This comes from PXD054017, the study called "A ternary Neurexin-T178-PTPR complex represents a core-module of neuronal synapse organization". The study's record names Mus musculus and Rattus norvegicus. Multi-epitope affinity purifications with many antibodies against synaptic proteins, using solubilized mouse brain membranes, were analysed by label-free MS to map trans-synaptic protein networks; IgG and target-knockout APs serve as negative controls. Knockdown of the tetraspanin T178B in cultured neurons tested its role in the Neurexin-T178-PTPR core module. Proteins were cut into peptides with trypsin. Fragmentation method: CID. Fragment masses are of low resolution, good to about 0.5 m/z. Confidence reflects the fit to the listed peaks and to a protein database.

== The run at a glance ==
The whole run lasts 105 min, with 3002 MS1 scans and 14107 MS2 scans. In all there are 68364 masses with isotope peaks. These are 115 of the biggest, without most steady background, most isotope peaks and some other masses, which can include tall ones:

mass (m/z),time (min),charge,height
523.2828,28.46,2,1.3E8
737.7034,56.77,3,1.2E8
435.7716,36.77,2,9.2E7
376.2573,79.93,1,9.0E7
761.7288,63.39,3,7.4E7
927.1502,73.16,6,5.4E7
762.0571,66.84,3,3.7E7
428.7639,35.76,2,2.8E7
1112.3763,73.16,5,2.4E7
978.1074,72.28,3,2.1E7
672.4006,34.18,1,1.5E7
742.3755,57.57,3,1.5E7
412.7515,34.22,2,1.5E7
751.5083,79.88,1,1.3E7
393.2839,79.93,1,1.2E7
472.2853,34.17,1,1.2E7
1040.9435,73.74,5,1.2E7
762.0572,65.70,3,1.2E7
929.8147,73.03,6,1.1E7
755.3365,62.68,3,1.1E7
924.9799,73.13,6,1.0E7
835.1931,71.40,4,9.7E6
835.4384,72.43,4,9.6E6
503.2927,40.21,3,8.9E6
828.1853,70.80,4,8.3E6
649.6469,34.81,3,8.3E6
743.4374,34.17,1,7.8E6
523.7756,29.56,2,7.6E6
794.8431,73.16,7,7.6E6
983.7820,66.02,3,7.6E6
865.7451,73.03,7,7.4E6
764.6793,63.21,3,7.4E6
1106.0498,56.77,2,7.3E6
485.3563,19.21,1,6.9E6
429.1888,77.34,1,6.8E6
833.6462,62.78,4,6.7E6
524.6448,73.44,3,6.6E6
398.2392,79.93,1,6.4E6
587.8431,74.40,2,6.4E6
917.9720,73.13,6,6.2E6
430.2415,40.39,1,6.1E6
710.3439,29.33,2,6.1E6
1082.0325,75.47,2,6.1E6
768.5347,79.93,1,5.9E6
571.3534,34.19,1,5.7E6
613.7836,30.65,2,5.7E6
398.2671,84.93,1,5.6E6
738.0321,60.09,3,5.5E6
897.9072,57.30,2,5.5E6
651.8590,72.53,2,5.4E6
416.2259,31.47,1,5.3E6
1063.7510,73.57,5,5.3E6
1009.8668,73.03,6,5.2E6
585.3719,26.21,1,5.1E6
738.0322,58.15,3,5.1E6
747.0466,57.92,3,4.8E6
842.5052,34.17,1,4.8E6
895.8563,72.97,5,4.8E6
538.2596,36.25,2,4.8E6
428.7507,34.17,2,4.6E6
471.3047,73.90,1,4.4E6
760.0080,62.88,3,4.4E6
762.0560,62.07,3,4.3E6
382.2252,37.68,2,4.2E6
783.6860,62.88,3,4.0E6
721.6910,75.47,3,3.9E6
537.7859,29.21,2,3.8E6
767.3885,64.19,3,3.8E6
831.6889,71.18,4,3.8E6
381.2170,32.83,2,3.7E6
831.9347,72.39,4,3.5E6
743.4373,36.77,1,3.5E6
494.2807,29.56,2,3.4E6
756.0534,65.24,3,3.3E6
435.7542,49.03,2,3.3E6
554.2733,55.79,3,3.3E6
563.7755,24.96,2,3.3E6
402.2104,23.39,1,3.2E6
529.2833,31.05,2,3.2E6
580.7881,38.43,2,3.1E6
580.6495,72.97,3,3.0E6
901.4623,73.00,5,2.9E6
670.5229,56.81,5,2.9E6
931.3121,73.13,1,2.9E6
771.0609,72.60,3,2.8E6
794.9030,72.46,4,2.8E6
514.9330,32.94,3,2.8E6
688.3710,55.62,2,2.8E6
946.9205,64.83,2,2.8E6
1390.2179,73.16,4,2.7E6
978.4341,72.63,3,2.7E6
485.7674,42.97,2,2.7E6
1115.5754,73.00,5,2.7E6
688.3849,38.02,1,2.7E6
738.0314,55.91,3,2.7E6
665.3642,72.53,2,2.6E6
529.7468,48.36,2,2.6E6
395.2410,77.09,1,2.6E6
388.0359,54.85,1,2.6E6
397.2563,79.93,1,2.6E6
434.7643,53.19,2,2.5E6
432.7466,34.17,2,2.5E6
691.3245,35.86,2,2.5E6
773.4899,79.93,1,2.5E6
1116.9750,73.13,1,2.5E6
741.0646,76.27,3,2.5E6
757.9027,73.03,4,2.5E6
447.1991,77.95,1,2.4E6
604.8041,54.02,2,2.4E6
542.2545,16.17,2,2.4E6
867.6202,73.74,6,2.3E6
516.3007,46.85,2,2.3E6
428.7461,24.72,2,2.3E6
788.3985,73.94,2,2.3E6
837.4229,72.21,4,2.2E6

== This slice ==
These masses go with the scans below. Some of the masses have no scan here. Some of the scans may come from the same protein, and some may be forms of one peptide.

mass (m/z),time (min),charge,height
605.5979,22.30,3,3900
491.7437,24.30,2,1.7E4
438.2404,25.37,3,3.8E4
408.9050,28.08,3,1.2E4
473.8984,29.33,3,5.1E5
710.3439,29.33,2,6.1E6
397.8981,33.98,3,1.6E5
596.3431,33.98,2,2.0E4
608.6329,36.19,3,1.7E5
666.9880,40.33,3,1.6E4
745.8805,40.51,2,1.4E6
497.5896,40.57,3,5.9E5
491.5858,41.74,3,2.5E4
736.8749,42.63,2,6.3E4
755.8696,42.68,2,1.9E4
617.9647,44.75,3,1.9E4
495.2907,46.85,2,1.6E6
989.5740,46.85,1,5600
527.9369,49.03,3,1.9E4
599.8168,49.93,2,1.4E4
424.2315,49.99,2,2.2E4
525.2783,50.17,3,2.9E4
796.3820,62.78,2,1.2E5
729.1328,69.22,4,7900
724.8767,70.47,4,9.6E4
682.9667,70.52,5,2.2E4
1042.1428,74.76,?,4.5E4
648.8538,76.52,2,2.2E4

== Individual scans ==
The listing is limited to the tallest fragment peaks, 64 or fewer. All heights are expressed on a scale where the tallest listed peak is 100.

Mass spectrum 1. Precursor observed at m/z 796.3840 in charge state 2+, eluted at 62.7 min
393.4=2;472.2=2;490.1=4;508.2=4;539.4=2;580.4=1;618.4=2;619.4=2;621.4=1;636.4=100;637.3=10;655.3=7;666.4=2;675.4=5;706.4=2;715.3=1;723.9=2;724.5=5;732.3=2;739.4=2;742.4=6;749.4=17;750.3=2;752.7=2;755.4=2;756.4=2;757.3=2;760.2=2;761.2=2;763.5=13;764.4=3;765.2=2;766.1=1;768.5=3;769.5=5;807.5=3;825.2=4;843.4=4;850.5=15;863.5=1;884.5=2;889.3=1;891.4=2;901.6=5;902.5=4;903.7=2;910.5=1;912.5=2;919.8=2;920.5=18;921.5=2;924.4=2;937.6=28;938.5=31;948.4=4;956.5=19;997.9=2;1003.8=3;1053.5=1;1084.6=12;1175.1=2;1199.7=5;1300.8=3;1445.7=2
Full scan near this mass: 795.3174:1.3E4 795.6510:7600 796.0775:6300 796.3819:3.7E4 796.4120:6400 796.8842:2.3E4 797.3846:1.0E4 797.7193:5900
Ranking:
1. GSFTDFSTIPSSAFK (near certain, 99%)
From: LHFPL tetraspan subfamily member 4 protein (Lhfpl4, Q5U4E0, Mus musculus)
What each peak is: 539.4 is y5; 636.4 is y6; 749.4 is y7; 850.5 is y8; 937.6 is y9; 1084.6 is y10; 1199.7 is y11; 1300.8 is y12; 508.2 is b5; 655.3 is b6; 742.4 is b7; 843.4 is b8; 956.5 is b9; 1053.5 is b10; 1445.7 is b14; 618.4 is y6-H2O; 732.3 is y7-NH3; 920.5 is y9-NH3; 490.1 is b5-H2O; 938.5 is b9-H2O; 750.3 is y7 M+1; 921.5 is y9-NH3 M+1

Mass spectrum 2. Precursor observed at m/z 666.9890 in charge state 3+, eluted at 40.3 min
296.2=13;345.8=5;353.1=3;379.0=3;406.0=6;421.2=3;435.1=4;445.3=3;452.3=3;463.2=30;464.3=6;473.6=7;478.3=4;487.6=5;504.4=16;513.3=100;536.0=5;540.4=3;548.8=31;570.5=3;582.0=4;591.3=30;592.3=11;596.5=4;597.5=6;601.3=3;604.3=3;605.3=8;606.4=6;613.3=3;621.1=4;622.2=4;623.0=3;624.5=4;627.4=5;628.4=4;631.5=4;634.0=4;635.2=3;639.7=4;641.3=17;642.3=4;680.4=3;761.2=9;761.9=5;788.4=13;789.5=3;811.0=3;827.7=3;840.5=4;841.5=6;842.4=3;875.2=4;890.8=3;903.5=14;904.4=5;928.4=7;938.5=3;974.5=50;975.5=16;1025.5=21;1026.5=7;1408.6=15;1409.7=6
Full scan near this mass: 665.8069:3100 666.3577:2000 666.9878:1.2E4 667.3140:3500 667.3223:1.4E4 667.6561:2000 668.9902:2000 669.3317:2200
Ranking:
1. LHQVYFDAPSC[+47.9847]VKGGTTK (very likely, 85%)
From: Synaptophysin (Syp, Q62277, Mus musculus)
What each peak is: 463.2 is y5; 591.3 is y6; 296.2 is y6^2+; 345.8 is y7^2+; 841.5 is y8; 421.2 is y8^2+; 928.4 is y9; 1025.5 is y10; 513.3 is y10^2+; 548.8 is y11^2+; 761.2 is y14^2+; 811.0 is y15^2+; 478.3 is b4; 641.3 is b5; 788.4 is b6; 903.5 is b7; 452.3 is b7^2+; 974.5 is b8; 1408.6 is b12; 445.3 is y5-H2O; 504.4 is y10-H2O^2+; 613.3 is a5; 464.3 is y5 M+1; 592.3 is y6 M+1; 642.3 is b5 M+1; 789.5 is b6 M+1; 842.4 is y8 M+1; 904.4 is b7 M+1; 975.5 is b8 M+1; 1026.5 is y10 M+1; 1409.7 is b12 M+1

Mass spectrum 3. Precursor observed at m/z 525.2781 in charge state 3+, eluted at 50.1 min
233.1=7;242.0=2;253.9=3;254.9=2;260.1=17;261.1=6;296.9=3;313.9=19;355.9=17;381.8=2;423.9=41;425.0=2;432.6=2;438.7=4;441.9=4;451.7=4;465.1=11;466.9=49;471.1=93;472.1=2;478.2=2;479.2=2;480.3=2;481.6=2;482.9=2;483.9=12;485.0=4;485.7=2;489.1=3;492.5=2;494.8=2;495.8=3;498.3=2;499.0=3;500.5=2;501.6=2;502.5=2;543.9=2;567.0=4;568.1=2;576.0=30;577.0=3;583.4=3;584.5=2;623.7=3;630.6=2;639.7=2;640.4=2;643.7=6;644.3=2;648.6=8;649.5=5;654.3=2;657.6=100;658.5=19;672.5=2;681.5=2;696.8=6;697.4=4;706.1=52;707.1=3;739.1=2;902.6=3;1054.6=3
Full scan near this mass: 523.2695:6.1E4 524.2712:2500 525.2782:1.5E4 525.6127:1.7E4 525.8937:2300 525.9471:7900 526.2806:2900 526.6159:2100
Ranking:
1. YPYTFGGGTKLEIK (near certain, 99%)
From: Ig-like domain-containing protein (Q6LEM8, Mus musculus)
What each peak is: 260.1 is y2; 902.6 is y9; 451.7 is y9^2+; 576.0 is y11^2+; 657.6 is y12^2+; 706.1 is y13^2+; 471.1 is y13^3+; 465.1 is y13-H2O^3+; 233.1 is a2

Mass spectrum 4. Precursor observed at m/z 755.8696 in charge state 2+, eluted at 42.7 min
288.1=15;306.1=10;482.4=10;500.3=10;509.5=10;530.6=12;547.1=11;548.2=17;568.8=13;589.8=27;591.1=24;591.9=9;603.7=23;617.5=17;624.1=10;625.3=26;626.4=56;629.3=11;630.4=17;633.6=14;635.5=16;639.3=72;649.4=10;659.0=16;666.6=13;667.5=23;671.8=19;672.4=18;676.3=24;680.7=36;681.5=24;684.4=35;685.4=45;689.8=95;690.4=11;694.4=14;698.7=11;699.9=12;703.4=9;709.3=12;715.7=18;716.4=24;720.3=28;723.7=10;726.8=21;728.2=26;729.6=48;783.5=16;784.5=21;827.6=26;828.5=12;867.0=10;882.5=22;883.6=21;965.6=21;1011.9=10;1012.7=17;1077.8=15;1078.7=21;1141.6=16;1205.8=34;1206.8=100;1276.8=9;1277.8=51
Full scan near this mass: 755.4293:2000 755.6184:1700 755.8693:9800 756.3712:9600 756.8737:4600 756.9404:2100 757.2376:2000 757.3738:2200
Ranking:
1. LEQEEVVHLQATD (near certain, 99%)
From: Complement C1q subcomponent subunit B (C1qb, P14106, Mus musculus)
What each peak is: 306.1 is y3; 684.4 is y6; 783.5 is y7; 882.5 is y8; 500.3 is b4; 629.3 is b5; 728.2 is b6; 827.6 is b7; 1077.8 is b9; 1205.8 is b10; 1276.8 is b11; 639.3 is b11^2+; 689.8 is b12^2+; 288.1 is y3-H2O; 482.4 is b4-H2O; 828.5 is b7 M+1

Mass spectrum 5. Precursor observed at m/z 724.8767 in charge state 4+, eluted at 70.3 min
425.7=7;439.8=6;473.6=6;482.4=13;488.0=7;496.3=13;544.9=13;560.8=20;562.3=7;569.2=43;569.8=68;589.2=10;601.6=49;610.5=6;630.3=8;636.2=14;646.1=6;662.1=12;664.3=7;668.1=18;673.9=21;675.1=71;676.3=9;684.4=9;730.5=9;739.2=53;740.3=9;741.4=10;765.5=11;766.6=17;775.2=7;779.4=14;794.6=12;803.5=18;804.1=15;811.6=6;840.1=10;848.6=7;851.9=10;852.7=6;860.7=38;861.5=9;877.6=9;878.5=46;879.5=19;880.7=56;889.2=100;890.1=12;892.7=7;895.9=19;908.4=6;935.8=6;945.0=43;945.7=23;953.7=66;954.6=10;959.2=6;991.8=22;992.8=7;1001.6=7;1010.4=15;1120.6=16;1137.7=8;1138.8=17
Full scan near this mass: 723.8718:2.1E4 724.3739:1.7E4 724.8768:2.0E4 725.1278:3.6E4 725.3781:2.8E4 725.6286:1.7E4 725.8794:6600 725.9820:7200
Ranking:
1. LGEHNINVLEGNEQ[-17.0265]FIDAANIIKHPK (toss-up, 60%)
2. LGEHNINVLEGN[-17.0265]EQFIDAANIIKHPK (long shot, 5%)
From: trypsin (Try10, Q792Z1, Mus musculus), if the peptide is right
What each peak is for the first candidate: 991.8 is y9; 610.5 is y11^2+; 804.1 is y14^2+; 889.2 is y16^2+; 664.3 is b6; 877.6 is b8; 895.9 is b16^2+; 953.7 is b17^2+; 1001.6 is y18-H2O^2+; 739.2 is y13^2+ or y20-H2O^3+; 992.8 is y9 M+1

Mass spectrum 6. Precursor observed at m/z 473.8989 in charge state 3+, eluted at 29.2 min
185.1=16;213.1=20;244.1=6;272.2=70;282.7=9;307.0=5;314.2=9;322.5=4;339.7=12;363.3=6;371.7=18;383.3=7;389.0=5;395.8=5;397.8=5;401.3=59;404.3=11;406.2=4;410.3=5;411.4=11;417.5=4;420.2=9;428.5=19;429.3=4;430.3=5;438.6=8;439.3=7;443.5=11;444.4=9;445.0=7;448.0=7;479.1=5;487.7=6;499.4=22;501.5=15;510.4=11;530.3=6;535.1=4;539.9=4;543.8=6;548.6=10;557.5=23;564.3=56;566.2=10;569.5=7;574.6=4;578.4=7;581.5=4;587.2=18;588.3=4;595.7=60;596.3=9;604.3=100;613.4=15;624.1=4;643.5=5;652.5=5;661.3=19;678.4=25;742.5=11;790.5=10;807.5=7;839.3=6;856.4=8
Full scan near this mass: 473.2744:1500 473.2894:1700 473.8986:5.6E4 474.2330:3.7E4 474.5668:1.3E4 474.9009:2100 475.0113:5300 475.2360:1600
Ranking:
1. VITNANENYEPR (near certain, 99%)
From: Complement C1q subcomponent subunit B (C1qb, P14106, Mus musculus)
What each peak is: 272.2 is y2; 401.3 is y3; 564.3 is y4; 282.7 is y4^2+; 678.4 is y5; 807.5 is y6; 404.3 is y6^2+; 604.3 is y10^2+; 213.1 is b2; 314.2 is b3; 499.4 is b5; 613.4 is b6; 742.5 is b7; 371.7 is b7^2+; 856.4 is b8; 510.4 is b9^2+; 383.3 is y3-H2O; 410.3 is b4-H2O; 501.5 is b9-H2O^2+; 185.1 is a2; 661.3 is y5-NH3 or y11^2+

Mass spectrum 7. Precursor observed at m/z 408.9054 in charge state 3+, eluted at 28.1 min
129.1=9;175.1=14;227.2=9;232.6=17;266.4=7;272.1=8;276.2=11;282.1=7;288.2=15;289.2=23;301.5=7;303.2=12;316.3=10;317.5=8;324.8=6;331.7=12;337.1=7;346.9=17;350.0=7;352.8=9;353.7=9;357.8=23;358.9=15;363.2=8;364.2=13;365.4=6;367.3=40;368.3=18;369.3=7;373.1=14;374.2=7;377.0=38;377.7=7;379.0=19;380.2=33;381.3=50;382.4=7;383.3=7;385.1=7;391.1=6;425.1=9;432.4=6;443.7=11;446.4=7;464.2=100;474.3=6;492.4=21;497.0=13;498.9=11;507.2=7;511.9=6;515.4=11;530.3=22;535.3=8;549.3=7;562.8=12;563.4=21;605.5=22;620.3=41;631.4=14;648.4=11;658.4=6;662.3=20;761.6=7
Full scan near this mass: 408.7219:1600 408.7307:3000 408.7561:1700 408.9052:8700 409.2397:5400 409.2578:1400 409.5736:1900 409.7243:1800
Ranking:
1. KHLIIGVSSDR (near certain, 99%)
From: ATP synthase F(1) complex subunit gamma, mitochondrial (Atp5f1c, Q91VR2, Mus musculus)
What each peak is: 175.1 is y1; 377.0 is y3; 464.2 is y4; 232.6 is y4^2+; 563.4 is y5; 282.1 is y5^2+; 620.3 is y6; 367.3 is y7^2+; 492.4 is b4; 605.5 is b5; 303.2 is b5^2+; 662.3 is b6; 331.7 is b6^2+; 761.6 is b7; 381.3 is b7^2+; 425.1 is b8^2+; 272.1 is y2-H2O; 474.3 is b4-H2O

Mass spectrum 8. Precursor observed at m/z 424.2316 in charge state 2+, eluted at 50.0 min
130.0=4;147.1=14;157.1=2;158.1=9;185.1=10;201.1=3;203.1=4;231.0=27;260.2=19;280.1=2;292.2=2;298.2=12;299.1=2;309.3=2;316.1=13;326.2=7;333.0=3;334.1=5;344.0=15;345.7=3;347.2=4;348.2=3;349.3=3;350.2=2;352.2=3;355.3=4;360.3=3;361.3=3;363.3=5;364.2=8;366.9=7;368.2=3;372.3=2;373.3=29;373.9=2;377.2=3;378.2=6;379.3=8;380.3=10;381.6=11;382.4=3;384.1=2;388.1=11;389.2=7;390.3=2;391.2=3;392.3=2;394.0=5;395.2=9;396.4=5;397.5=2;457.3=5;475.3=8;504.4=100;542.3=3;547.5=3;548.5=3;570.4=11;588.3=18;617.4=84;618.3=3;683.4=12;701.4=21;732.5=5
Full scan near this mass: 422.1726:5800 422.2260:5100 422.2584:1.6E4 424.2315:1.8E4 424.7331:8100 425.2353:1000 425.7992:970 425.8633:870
Ranking:
1. N[+0.9840]DIMLIK (near certain, 98%)
From: Trypsin (P00761, Sus scrofa) (or a close relative), a common contaminant
What each peak is: 147.1 is y1; 260.2 is y2; 373.3 is y3; 504.4 is y4; 617.4 is y5; 732.5 is y6; 231.0 is b2; 344.0 is b3; 588.3 is b5; 701.4 is b6; 355.3 is y3-H2O; 683.4 is b6-H2O; 203.1 is a2; 316.1 is a3; 618.3 is y5 M+1

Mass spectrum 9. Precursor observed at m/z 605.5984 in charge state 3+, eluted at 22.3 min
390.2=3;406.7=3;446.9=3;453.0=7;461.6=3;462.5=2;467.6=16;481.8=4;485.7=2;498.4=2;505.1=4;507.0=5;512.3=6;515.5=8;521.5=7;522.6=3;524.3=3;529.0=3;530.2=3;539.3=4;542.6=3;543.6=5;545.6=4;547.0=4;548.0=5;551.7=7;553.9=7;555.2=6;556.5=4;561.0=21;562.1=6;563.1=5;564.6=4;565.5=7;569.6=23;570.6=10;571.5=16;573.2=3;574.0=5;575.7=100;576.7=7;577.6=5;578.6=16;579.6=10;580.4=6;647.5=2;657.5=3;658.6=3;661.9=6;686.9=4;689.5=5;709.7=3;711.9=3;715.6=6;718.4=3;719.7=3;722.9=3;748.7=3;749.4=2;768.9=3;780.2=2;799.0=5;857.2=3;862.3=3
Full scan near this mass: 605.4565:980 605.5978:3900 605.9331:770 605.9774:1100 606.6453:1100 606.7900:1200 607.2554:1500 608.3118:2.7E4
Ranking: unidentified

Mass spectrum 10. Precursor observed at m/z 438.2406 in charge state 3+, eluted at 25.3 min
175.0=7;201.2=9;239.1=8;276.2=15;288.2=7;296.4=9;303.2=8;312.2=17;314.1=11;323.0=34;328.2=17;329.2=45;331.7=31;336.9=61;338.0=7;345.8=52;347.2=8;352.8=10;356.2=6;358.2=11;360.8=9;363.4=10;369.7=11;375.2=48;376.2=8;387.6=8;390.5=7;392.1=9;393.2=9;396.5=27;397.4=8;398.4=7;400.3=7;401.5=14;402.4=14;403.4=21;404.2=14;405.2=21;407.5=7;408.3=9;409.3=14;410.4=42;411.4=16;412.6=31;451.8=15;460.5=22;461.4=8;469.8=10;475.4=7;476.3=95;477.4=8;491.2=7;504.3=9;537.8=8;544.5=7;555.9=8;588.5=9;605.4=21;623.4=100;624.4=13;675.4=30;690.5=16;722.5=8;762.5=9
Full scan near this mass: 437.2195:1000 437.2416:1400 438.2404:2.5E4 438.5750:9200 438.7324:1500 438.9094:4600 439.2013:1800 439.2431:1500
Ranking: unidentified

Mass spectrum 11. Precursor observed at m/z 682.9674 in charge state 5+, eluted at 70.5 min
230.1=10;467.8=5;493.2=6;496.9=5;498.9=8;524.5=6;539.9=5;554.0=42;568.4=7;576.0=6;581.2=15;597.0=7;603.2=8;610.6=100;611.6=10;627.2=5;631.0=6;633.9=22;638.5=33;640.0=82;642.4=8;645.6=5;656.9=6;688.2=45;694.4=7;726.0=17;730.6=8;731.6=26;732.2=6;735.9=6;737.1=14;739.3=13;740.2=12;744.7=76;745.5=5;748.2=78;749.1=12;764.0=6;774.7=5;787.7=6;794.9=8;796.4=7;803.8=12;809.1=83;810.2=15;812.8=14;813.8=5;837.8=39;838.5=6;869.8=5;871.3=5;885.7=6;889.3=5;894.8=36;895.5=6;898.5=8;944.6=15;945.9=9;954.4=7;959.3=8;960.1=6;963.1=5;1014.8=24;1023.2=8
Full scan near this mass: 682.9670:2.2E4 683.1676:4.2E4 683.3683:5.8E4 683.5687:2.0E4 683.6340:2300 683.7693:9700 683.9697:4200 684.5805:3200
Ranking:
1. IQ[+0.9840]VRLGEHNINVLEGNEQFIDAANIIKHPK (toss-up, 45%)
2. IQVRLGEHN[+0.9840]INVLEGNEQFIDAANIIKHPK (long shot, 30%)
3. IQVRLGEHNIN[+0.9840]VLEGNEQFIDAANIIKHPK (long shot, 15%)
From: trypsin (Try10, Q792Z1, Mus musculus)
What each peak is for the first candidate: 554.0 is y10^2+; 610.6 is y11^2+; 748.2 is y13^2+; 812.8 is y14^2+; 581.2 is b10^2+; 638.5 is b11^2+; 688.2 is b12^2+; 744.7 is b13^2+; 809.1 is b14^2+; 837.8 is b15^2+; 894.8 is b16^2+; 640.0 is b17^3+; 1023.2 is b18^2+; 731.6 is b19^3+

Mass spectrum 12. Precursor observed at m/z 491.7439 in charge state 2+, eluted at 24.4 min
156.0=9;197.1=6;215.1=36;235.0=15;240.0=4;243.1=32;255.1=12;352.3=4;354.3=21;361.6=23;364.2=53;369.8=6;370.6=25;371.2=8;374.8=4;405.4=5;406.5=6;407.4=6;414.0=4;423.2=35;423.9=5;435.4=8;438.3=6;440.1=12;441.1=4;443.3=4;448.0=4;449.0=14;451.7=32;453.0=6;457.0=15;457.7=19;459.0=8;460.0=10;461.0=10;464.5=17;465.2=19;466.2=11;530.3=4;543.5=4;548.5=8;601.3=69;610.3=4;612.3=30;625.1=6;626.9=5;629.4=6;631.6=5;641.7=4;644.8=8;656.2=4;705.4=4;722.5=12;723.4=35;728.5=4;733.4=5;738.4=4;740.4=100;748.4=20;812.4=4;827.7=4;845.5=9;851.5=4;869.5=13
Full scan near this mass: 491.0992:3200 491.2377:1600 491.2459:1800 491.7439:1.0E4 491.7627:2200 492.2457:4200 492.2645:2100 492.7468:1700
Compared with scan 4, this peptide measures about 528.25 Da lighter. Shared peaks include that scan's b5. Shifted by that mass: that scan's y6 to 156.0 (y1 here), y7 to 255.1 (y2 here), y8 to 354.3 (y3 here).
Ranking:
1. LEQEEVVH (near certain, 99%)
From: Complement C1q subcomponent subunit B (C1qb, P14106, Mus musculus)
What each peak is: 156.0 is y1; 255.1 is y2; 354.3 is y3; 612.3 is y5; 740.4 is y6; 869.5 is y7; 435.4 is y7^2+; 243.1 is b2; 371.2 is b3; 629.4 is b5; 465.2 is y4-H2O; 215.1 is a2

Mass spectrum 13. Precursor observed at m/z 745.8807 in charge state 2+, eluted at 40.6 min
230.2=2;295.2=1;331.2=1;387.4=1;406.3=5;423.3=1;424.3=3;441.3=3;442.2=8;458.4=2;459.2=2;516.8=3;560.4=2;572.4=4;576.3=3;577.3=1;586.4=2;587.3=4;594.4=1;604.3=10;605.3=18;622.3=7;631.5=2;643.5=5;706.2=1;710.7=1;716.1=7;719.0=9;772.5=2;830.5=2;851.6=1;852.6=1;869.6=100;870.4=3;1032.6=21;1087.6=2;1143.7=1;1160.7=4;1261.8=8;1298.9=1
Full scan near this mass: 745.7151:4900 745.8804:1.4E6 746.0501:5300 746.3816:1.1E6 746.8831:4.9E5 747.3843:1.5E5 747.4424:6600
Ranking:
1. QTTQYPEANALVR (near certain, 99%)
From: Complement C1q subcomponent subunit C (C1qc, Q02105, Mus musculus)
What each peak is: 387.4 is y3; 458.4 is y4; 572.4 is y5; 643.5 is y6; 772.5 is y7; 869.6 is y8; 1032.6 is y9; 516.8 is y9^2+; 1160.7 is y10; 1261.8 is y11; 230.2 is b2; 622.3 is b5; 441.3 is b4-H2O; 442.2 is b4-NH3; 604.3 is b5-H2O; 605.3 is b5-NH3

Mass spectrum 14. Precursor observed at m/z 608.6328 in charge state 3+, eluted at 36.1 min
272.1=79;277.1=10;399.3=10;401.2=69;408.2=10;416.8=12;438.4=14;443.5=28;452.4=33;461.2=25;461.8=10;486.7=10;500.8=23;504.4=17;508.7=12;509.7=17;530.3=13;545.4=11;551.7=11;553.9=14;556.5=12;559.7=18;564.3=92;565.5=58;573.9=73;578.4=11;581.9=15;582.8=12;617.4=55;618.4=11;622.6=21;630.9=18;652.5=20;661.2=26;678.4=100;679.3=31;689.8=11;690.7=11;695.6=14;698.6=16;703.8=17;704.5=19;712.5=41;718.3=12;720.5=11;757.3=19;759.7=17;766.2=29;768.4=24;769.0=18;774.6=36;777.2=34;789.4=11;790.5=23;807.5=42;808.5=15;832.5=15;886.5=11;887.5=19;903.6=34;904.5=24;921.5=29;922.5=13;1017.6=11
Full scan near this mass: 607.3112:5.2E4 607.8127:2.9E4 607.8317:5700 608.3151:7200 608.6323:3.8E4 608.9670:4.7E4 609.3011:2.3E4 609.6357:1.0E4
Relative to scan 6, the neutral mass is about 404.20 Da heavier. Shared peaks include that scan's y2, y3, y4, y5 and y6. Shifted by that mass, divided by the ion's charge: scan 6's b2 to 617.4 (b5 here), b5 to 903.6 (b8 here), b6 to 1017.6 (b9 here), b7^2+ to 573.9 (b10^2+ here), b9^2+ to 712.5 (b12^2+ here).
Ranking:
1. FEKVITNANENYEPR (near certain, 99%)
From: Complement C1q subcomponent subunit B (C1qb, P14106, Mus musculus)
What each peak is: 272.1 is y2; 401.2 is y3; 564.3 is y4; 678.4 is y5; 807.5 is y6; 921.5 is y7; 461.2 is y7^2+; 553.9 is y9^2+; 774.6 is y13^2+; 277.1 is b2; 504.4 is b4; 617.4 is b5; 832.5 is b7; 416.8 is b7^2+; 903.6 is b8; 452.4 is b8^2+; 1017.6 is b9; 573.9 is b10^2+; 630.9 is b11^2+; 712.5 is b12^2+; 777.2 is b13^2+; 789.4 is y6-H2O; 443.5 is b8-H2O^2+; 618.4 is b5 M+1; 679.3 is y5 M+1; 808.5 is y6 M+1; 904.5 is b8 M+1; 922.5 is y7 M+1

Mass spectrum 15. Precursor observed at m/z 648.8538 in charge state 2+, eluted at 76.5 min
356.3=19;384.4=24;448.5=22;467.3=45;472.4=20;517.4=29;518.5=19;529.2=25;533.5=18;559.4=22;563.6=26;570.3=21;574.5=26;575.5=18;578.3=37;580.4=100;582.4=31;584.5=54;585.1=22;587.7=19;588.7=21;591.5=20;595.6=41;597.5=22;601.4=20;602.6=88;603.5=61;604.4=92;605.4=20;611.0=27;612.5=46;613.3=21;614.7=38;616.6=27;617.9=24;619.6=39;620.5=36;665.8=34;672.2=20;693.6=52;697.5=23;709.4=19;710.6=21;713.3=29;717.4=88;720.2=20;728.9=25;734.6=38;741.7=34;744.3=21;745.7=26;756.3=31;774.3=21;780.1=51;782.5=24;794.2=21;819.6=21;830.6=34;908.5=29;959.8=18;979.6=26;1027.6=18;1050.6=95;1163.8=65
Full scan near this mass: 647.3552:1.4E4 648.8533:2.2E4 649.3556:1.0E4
Ranking:
1. ELIE[-18.0106]IISGAAALD (toss-up, 60%)
2. E[-18.0106]LIEIISGAAALD (long shot, 25%)
From: ATP synthase F(1) complex subunit gamma, mitochondrial (Atp5f1c, Q91VR2, Mus musculus)
What each peak is for the first candidate: 517.4 is y6; 604.4 is y7; 717.4 is y8; 830.6 is y9; 356.3 is b3; 467.3 is b4; 580.4 is b5; 693.6 is b6; 908.5 is b9; 979.6 is b10; 1050.6 is b11; 1163.8 is b12; 605.4 is y7 M+1

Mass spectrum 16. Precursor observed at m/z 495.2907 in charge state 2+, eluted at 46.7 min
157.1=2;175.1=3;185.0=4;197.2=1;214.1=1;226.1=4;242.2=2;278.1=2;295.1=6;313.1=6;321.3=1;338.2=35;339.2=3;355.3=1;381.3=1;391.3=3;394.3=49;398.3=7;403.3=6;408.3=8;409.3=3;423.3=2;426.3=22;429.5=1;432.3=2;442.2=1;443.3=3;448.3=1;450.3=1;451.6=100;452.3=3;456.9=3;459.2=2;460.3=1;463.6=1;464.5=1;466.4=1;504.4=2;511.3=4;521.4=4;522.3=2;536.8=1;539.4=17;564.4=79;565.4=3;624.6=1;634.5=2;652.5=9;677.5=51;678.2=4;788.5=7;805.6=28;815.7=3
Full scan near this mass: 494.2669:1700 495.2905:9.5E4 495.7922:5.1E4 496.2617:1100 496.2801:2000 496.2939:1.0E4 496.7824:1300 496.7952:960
Ranking:
1. SPQLLIYR (near certain, 99%)
From: Ig-like domain-containing protein (Q6LEM8, Mus musculus)
What each peak is: 175.1 is y1; 338.2 is y2; 564.4 is y4; 677.5 is y5; 805.6 is y6; 403.3 is y6^2+; 185.0 is b2; 313.1 is b3; 426.3 is b4; 539.4 is b5; 652.5 is b6; 815.7 is b7; 788.5 is y6-NH3; 295.1 is b3-H2O; 408.3 is b4-H2O; 521.4 is b5-H2O; 634.5 is b6-H2O; 398.3 is a4; 511.3 is a5; 451.6 is y7^2+ or y3; 565.4 is y4 M+1

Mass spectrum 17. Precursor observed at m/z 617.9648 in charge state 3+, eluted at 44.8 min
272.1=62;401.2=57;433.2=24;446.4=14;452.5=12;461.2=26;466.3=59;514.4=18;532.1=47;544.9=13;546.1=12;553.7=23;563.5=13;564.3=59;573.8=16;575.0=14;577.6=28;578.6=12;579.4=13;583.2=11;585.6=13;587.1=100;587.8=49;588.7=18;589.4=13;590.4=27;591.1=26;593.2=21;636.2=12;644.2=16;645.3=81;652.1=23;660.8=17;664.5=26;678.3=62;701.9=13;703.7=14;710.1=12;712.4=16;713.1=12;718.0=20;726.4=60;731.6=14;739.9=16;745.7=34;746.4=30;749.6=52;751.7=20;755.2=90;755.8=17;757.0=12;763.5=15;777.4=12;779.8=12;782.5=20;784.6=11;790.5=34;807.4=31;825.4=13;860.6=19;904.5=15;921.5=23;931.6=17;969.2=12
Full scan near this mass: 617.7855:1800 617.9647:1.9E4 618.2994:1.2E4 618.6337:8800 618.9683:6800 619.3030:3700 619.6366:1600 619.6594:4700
Against scan 14, the neutral mass is about 28.00 Da heavier. Shared peaks include that scan's y2, y3, y4, y5, y6, y7^2+ and y9^2+. Shifted by that mass, divided by the ion's charge: that scan's b4 to 532.1, b8 to 931.6, b8^2+ to 466.3, b10^2+ to 587.8, b12^2+ to 726.4.
Ranking:
1. FEK[+27.9949]VITNANENYEPR (toss-up, 50%)
2. [+27.9949]-FEKVITNANENYEPR (long shot, 35%)
From: Complement C1q subcomponent subunit B (C1qb, P14106, Mus musculus)
What each peak is for the first candidate: 272.1 is y2; 401.2 is y3; 564.3 is y4; 678.3 is y5; 807.4 is y6; 461.2 is y7^2+; 553.7 is y9^2+; 660.8 is y11^2+; 433.2 is b3; 532.1 is b4; 931.6 is b8; 466.3 is b8^2+; 587.8 is b10^2+; 726.4 is b12^2+; 645.3 is b5 or b11^2+

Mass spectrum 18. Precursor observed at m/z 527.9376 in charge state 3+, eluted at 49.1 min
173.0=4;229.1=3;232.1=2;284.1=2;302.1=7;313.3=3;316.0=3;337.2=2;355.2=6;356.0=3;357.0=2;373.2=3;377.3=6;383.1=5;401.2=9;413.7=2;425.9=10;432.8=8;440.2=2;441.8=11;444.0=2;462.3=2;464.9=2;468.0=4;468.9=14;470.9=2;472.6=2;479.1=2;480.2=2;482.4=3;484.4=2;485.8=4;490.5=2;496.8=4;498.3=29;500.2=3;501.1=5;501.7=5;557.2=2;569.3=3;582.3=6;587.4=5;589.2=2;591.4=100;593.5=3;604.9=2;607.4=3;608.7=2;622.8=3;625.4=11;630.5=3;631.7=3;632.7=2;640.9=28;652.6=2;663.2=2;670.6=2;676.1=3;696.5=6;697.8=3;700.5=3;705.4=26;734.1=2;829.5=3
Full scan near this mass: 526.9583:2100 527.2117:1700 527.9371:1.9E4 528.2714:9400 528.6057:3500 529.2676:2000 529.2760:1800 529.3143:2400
Ranking:
1. GDEVWIEKD[-18.0106]PAKGR (very likely, 85%)
From: Complement C1q subcomponent subunit A (C1qa, P98086, Mus musculus)
What each peak is: 232.1 is y2; 625.4 is y6; 377.3 is y7^2+; 441.8 is y8^2+; 498.3 is y9^2+; 591.4 is y10^2+; 640.9 is y11^2+; 705.4 is y12^2+; 302.1 is b3; 401.2 is b4; 587.4 is b5; 700.5 is b6; 829.5 is b7

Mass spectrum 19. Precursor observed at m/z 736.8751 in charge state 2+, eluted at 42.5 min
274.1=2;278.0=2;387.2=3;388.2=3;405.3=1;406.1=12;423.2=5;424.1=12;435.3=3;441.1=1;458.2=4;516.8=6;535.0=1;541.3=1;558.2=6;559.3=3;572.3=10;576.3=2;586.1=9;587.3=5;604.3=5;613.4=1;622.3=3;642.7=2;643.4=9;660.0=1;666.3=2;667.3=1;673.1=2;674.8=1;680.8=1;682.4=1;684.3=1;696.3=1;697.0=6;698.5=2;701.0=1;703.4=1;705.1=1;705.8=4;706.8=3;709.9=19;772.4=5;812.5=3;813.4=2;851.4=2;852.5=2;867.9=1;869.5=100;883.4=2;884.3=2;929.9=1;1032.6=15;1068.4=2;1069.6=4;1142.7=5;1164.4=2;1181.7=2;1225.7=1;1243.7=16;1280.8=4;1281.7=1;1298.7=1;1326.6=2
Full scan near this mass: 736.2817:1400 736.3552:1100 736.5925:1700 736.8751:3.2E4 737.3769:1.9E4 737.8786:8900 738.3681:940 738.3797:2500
Against scan 13, the neutral mass is about 18.01 Da lighter. Shared peaks include scan 13's y3, y4, y5, y6, y7, y8, y9 and y9^2+. Shifted by that mass: that scan's b5 to 604.3, y11 to 1243.7.
Ranking:
1. QTT[-18.0106]QYPEANALVR (likely, 80%)
From: Complement C1q subcomponent subunit C (C1qc, Q02105, Mus musculus), if the peptide is right
What each peak is: 387.2 is y3; 458.2 is y4; 572.3 is y5; 643.4 is y6; 772.4 is y7; 869.5 is y8; 435.3 is y8^2+; 1032.6 is y9; 516.8 is y9^2+; 1243.7 is y11; 622.3 is y11^2+; 673.1 is y12^2+; 604.3 is b5; 1298.7 is b12; 1142.7 is y10-H2O; 423.2 is b4-H2O; 424.1 is b4-NH3; 586.1 is b5-H2O; 812.5 is b7-H2O; 1069.6 is b10-NH3; 1280.8 is b12-H2O; 1281.7 is b12-H2O M+1

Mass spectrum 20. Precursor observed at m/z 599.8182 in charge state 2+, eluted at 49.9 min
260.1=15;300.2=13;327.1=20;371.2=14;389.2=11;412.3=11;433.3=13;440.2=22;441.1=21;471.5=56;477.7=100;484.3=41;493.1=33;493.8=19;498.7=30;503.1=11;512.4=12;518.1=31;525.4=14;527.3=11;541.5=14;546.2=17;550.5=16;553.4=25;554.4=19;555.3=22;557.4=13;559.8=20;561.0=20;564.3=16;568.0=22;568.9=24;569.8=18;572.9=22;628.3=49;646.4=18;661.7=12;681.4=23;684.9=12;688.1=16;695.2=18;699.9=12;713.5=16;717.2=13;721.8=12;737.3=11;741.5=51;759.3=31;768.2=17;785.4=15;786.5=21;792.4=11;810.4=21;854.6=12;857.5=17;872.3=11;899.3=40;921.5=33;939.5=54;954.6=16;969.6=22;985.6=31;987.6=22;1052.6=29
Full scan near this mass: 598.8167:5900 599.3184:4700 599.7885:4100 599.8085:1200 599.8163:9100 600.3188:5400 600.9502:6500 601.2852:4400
Ranking:
1. QTDLLQE[-18.0106]ELK (toss-up, 40%)
2. QT[-18.0106]DLLQEELK (long shot, 15%)
3. QTD[-18.0106]LLQEELK (long shot, 15%)
From: LHFPL tetraspan subfamily member 4 protein (Lhfpl4, Q5U4E0, Mus musculus), if the peptide is right
What each peak is for the first candidate: 260.1 is y2; 389.2 is y3; 628.3 is y5; 741.5 is y6; 854.6 is y7; 969.6 is y8; 810.4 is b7; 939.5 is b8; 1052.6 is b9; 327.1 is b3-H2O; 440.2 is b4-H2O; 553.4 is b5-H2O; 681.4 is b6-H2O; 792.4 is b7-H2O; 921.5 is b8-H2O

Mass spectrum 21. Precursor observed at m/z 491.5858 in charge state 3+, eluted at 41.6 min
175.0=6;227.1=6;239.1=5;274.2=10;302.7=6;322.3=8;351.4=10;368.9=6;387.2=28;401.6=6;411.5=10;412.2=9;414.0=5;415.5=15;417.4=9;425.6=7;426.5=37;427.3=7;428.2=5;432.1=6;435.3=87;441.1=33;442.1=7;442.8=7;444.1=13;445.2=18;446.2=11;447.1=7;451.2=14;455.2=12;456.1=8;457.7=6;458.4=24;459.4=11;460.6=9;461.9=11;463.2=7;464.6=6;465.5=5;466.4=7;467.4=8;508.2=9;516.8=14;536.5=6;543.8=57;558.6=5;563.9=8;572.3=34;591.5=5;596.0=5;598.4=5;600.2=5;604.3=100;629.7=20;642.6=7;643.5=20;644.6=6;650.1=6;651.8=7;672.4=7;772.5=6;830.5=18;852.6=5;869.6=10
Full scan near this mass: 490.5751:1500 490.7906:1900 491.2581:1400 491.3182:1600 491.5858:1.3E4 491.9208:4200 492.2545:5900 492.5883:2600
Ranking:
1. QT[-18.0106]TQYPEANALVR (toss-up, 45%)
2. QTT[-18.0106]QYPEANALVR (toss-up, 45%)
From: Complement C1q subcomponent subunit C (C1qc, Q02105, Mus musculus)
What each peak is for the first candidate: 175.0 is y1; 274.2 is y2; 387.2 is y3; 458.4 is y4; 572.3 is y5; 643.5 is y6; 322.3 is y6^2+; 772.5 is y7; 869.6 is y8; 435.3 is y8^2+; 516.8 is y9^2+; 441.1 is b4; 604.3 is b5; 351.4 is b6^2+; 830.5 is b7; 451.2 is b8^2+; 543.8 is b10^2+; 426.5 is y8-H2O^2+; 442.1 is b4 M+1; 644.6 is y6 M+1

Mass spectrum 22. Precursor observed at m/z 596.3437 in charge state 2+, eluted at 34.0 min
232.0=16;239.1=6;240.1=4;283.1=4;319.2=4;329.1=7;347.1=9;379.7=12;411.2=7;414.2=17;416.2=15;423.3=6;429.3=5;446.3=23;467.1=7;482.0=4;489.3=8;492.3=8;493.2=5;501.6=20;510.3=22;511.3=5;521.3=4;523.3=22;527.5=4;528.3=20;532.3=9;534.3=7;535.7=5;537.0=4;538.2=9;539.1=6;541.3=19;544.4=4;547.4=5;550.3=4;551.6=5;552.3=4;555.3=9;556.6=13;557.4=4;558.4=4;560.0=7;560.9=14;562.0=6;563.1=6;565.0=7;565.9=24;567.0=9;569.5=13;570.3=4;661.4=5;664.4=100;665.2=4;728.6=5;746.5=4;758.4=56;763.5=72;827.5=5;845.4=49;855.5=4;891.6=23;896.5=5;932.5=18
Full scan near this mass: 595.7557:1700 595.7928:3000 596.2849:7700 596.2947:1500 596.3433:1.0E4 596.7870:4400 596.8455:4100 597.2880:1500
Ranking:
1. ATQKVAFSALR (near certain, 99%)
From: Complement C1q subcomponent subunit B (C1qb, P14106, Mus musculus)
What each peak is: 446.3 is y4; 664.4 is y6; 763.5 is y7; 891.6 is y8; 560.9 is y10^2+; 528.3 is b5; 283.1 is b3-H2O; 411.2 is b4-H2O; 510.3 is b5-H2O or y9^2+; 665.2 is y6 M+1

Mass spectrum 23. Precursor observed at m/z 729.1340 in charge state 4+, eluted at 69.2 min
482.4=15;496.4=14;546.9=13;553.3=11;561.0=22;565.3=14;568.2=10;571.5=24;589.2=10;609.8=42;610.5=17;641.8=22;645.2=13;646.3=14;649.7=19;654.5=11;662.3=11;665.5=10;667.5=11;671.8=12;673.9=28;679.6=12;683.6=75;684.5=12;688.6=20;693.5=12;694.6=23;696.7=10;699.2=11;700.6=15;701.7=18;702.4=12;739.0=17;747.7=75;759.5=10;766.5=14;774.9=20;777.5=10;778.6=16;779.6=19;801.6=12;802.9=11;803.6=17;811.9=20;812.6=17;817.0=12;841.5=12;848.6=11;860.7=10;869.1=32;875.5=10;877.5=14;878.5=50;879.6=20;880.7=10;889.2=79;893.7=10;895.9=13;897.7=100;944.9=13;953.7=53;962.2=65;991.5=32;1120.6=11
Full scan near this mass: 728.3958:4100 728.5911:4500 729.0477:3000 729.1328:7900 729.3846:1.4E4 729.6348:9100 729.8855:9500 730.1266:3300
Ranking:
1. LGEHNINVLEGNEQFIDAANIIKHPK (very likely, 90%)
From: trypsin (Try10, Q792Z1, Mus musculus)
What each peak is: 991.5 is y9; 747.7 is y13^2+; 812.6 is y14^2+; 877.5 is b8; 962.2 is b17^2+; 646.3 is b6-H2O or b12^2+

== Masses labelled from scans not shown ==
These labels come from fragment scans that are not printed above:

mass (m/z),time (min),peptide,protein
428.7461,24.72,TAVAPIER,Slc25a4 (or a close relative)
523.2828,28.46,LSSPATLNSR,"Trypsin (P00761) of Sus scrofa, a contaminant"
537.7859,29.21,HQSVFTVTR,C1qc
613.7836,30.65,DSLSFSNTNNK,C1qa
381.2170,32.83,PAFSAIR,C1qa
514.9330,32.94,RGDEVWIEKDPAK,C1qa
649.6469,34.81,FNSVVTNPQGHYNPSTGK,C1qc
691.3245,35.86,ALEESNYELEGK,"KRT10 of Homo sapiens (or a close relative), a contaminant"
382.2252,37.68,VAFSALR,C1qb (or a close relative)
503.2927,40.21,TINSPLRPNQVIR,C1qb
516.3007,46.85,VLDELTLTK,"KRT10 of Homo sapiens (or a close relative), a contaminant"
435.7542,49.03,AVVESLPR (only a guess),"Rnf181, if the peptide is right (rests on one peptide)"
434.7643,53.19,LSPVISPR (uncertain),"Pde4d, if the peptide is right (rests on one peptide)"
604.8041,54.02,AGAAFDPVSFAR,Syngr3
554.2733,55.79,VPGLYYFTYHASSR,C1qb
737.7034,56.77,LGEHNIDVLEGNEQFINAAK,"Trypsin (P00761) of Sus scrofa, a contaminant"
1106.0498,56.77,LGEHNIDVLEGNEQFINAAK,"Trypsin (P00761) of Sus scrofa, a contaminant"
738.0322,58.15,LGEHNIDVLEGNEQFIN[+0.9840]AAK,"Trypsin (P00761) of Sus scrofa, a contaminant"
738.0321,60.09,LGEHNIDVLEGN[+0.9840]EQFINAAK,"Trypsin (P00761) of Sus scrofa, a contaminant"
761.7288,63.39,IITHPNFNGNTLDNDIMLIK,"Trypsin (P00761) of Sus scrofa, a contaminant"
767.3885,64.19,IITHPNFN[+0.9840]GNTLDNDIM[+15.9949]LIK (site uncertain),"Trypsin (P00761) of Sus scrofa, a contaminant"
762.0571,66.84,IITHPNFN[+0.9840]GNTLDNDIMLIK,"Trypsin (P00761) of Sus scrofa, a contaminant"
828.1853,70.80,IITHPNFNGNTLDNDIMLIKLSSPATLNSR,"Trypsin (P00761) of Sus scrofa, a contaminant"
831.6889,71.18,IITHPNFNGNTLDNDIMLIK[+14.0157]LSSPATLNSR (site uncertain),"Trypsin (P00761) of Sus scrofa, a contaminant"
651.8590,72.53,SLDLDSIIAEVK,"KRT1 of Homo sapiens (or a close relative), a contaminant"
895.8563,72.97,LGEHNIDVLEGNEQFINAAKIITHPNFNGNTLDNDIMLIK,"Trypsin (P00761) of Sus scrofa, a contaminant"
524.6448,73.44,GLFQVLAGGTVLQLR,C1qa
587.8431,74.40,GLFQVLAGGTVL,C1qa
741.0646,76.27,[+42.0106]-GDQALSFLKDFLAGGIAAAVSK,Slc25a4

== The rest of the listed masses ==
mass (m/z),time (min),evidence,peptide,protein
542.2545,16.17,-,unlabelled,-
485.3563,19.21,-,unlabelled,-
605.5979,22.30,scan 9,unlabelled,-
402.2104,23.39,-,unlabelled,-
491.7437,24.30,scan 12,LEQEEVVH,C1qb
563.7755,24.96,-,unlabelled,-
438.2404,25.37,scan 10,unlabelled,-
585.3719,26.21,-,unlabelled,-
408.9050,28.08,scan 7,KHLIIGVSSDR,Atp5f1c
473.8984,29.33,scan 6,VITNANENYEPR,C1qb
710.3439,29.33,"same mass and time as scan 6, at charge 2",VITNANENYEPR,C1qb
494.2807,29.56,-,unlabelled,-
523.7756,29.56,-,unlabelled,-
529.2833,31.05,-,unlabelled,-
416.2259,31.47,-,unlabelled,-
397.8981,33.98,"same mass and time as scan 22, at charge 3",ATQKVAFSALR,C1qb
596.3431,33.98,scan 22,ATQKVAFSALR,C1qb
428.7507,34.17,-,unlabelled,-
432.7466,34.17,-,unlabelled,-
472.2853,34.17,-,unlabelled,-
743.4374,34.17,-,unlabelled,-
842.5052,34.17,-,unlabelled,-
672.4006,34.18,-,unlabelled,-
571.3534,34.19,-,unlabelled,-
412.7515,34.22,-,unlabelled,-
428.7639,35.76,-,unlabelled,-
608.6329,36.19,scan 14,FEKVITNANENYEPR,C1qb
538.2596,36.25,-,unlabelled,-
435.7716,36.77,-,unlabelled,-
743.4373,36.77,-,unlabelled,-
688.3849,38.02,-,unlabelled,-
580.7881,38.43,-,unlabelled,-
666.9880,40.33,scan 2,LHQVYFDAPSC[+47.9847]VKGGTTK,Syp
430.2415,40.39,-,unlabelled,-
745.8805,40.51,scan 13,QTTQYPEANALVR,C1qc
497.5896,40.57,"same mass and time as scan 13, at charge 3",QTTQYPEANALVR,C1qc
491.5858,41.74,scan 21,QT[-18.0106]TQYPEANALVR (site uncertain),C1qc
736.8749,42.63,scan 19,QTT[-18.0106]QYPEANALVR (uncertain),"C1qc, if the peptide is right"
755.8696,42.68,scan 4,LEQEEVVHLQATD,C1qb
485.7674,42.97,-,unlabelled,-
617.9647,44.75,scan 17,FEK[+27.9949]VITNANENYEPR (site uncertain),C1qb
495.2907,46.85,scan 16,SPQLLIYR,Ig-like domain-containing protein (Q6LEM8)
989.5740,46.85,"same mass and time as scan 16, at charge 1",SPQLLIYR,Ig-like domain-containing protein (Q6LEM8)
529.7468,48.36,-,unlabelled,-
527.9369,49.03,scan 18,GDEVWIEKD[-18.0106]PAKGR,C1qa
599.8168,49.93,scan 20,QTDLLQE[-18.0106]ELK (only a guess),"Lhfpl4, if the peptide is right"
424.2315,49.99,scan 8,N[+0.9840]DIMLIK,"Trypsin (P00761) of Sus scrofa (or a close relative), a contaminant"
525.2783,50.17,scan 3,YPYTFGGGTKLEIK,Ig-like domain-containing protein (Q6LEM8)
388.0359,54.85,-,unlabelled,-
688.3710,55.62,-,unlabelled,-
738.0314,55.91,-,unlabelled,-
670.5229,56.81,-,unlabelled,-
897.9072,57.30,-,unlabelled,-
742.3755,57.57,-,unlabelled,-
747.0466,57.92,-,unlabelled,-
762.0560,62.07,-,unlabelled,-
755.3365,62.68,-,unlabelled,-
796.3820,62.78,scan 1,GSFTDFSTIPSSAFK,Lhfpl4
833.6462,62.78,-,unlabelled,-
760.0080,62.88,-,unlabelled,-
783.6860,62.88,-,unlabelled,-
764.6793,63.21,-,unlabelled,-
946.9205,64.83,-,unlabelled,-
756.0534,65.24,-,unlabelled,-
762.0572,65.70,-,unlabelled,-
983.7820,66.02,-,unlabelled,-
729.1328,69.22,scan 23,LGEHNINVLEGNEQFIDAANIIKHPK,Try10
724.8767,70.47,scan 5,LGEHNINVLEGNEQ[-17.0265]FIDAANIIKHPK (uncertain),"Try10, if the peptide is right"
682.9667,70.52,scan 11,IQ[+0.9840]VRLGEHNINVLEGNEQFIDAANIIKHPK (site uncertain),Try10
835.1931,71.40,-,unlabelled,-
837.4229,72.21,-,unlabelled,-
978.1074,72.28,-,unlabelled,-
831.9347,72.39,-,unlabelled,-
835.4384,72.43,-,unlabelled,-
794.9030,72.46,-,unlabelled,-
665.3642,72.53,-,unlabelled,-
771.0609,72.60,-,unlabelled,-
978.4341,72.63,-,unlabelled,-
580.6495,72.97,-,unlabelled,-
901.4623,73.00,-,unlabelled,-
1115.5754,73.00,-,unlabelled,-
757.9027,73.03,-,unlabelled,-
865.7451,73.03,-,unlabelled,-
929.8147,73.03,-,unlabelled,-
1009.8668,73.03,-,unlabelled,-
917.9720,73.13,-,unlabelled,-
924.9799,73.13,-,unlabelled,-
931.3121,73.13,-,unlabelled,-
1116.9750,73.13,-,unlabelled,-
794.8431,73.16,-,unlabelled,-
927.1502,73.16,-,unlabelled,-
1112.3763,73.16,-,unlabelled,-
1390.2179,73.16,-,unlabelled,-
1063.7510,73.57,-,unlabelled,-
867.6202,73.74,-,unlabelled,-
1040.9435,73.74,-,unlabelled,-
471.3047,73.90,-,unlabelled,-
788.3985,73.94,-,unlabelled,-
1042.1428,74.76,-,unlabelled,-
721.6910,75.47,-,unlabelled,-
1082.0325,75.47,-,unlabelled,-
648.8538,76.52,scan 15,ELIE[-18.0106]IISGAAALD (site uncertain),Atp5f1c
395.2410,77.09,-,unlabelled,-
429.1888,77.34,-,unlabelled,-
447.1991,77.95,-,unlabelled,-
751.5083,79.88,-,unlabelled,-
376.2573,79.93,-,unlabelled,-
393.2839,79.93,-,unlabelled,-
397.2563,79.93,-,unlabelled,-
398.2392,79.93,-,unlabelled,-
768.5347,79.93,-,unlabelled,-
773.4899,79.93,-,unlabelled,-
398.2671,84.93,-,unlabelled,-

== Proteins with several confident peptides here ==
- Scans 3 and 16: 2 peptides of Ig-like domain-containing protein (Q6LEM8, Mus musculus). These scans cover residues 48-55 and 99-112 of its 112 residues.
- Scans 4, 6, 12, 14, 17 and 22: 5 peptides of Complement C1q subcomponent subunit B (C1qb, P14106, Mus musculus). These scans cover residues 116-126, 140-154 and 216-228 of its 253 residues.
- Scans 7 and 15: 2 peptides of ATP synthase F(1) complex subunit gamma, mitochondrial (Atp5f1c, Q91VR2, Mus musculus). These scans cover residues 90-100 and 286-298 of its 298 residues.
- Scans 11 and 23: 2 peptides of trypsin (Try10, Q792Z1, Mus musculus). These scans cover residues 69-98 of its 246 residues. Scan 5 may belong here too.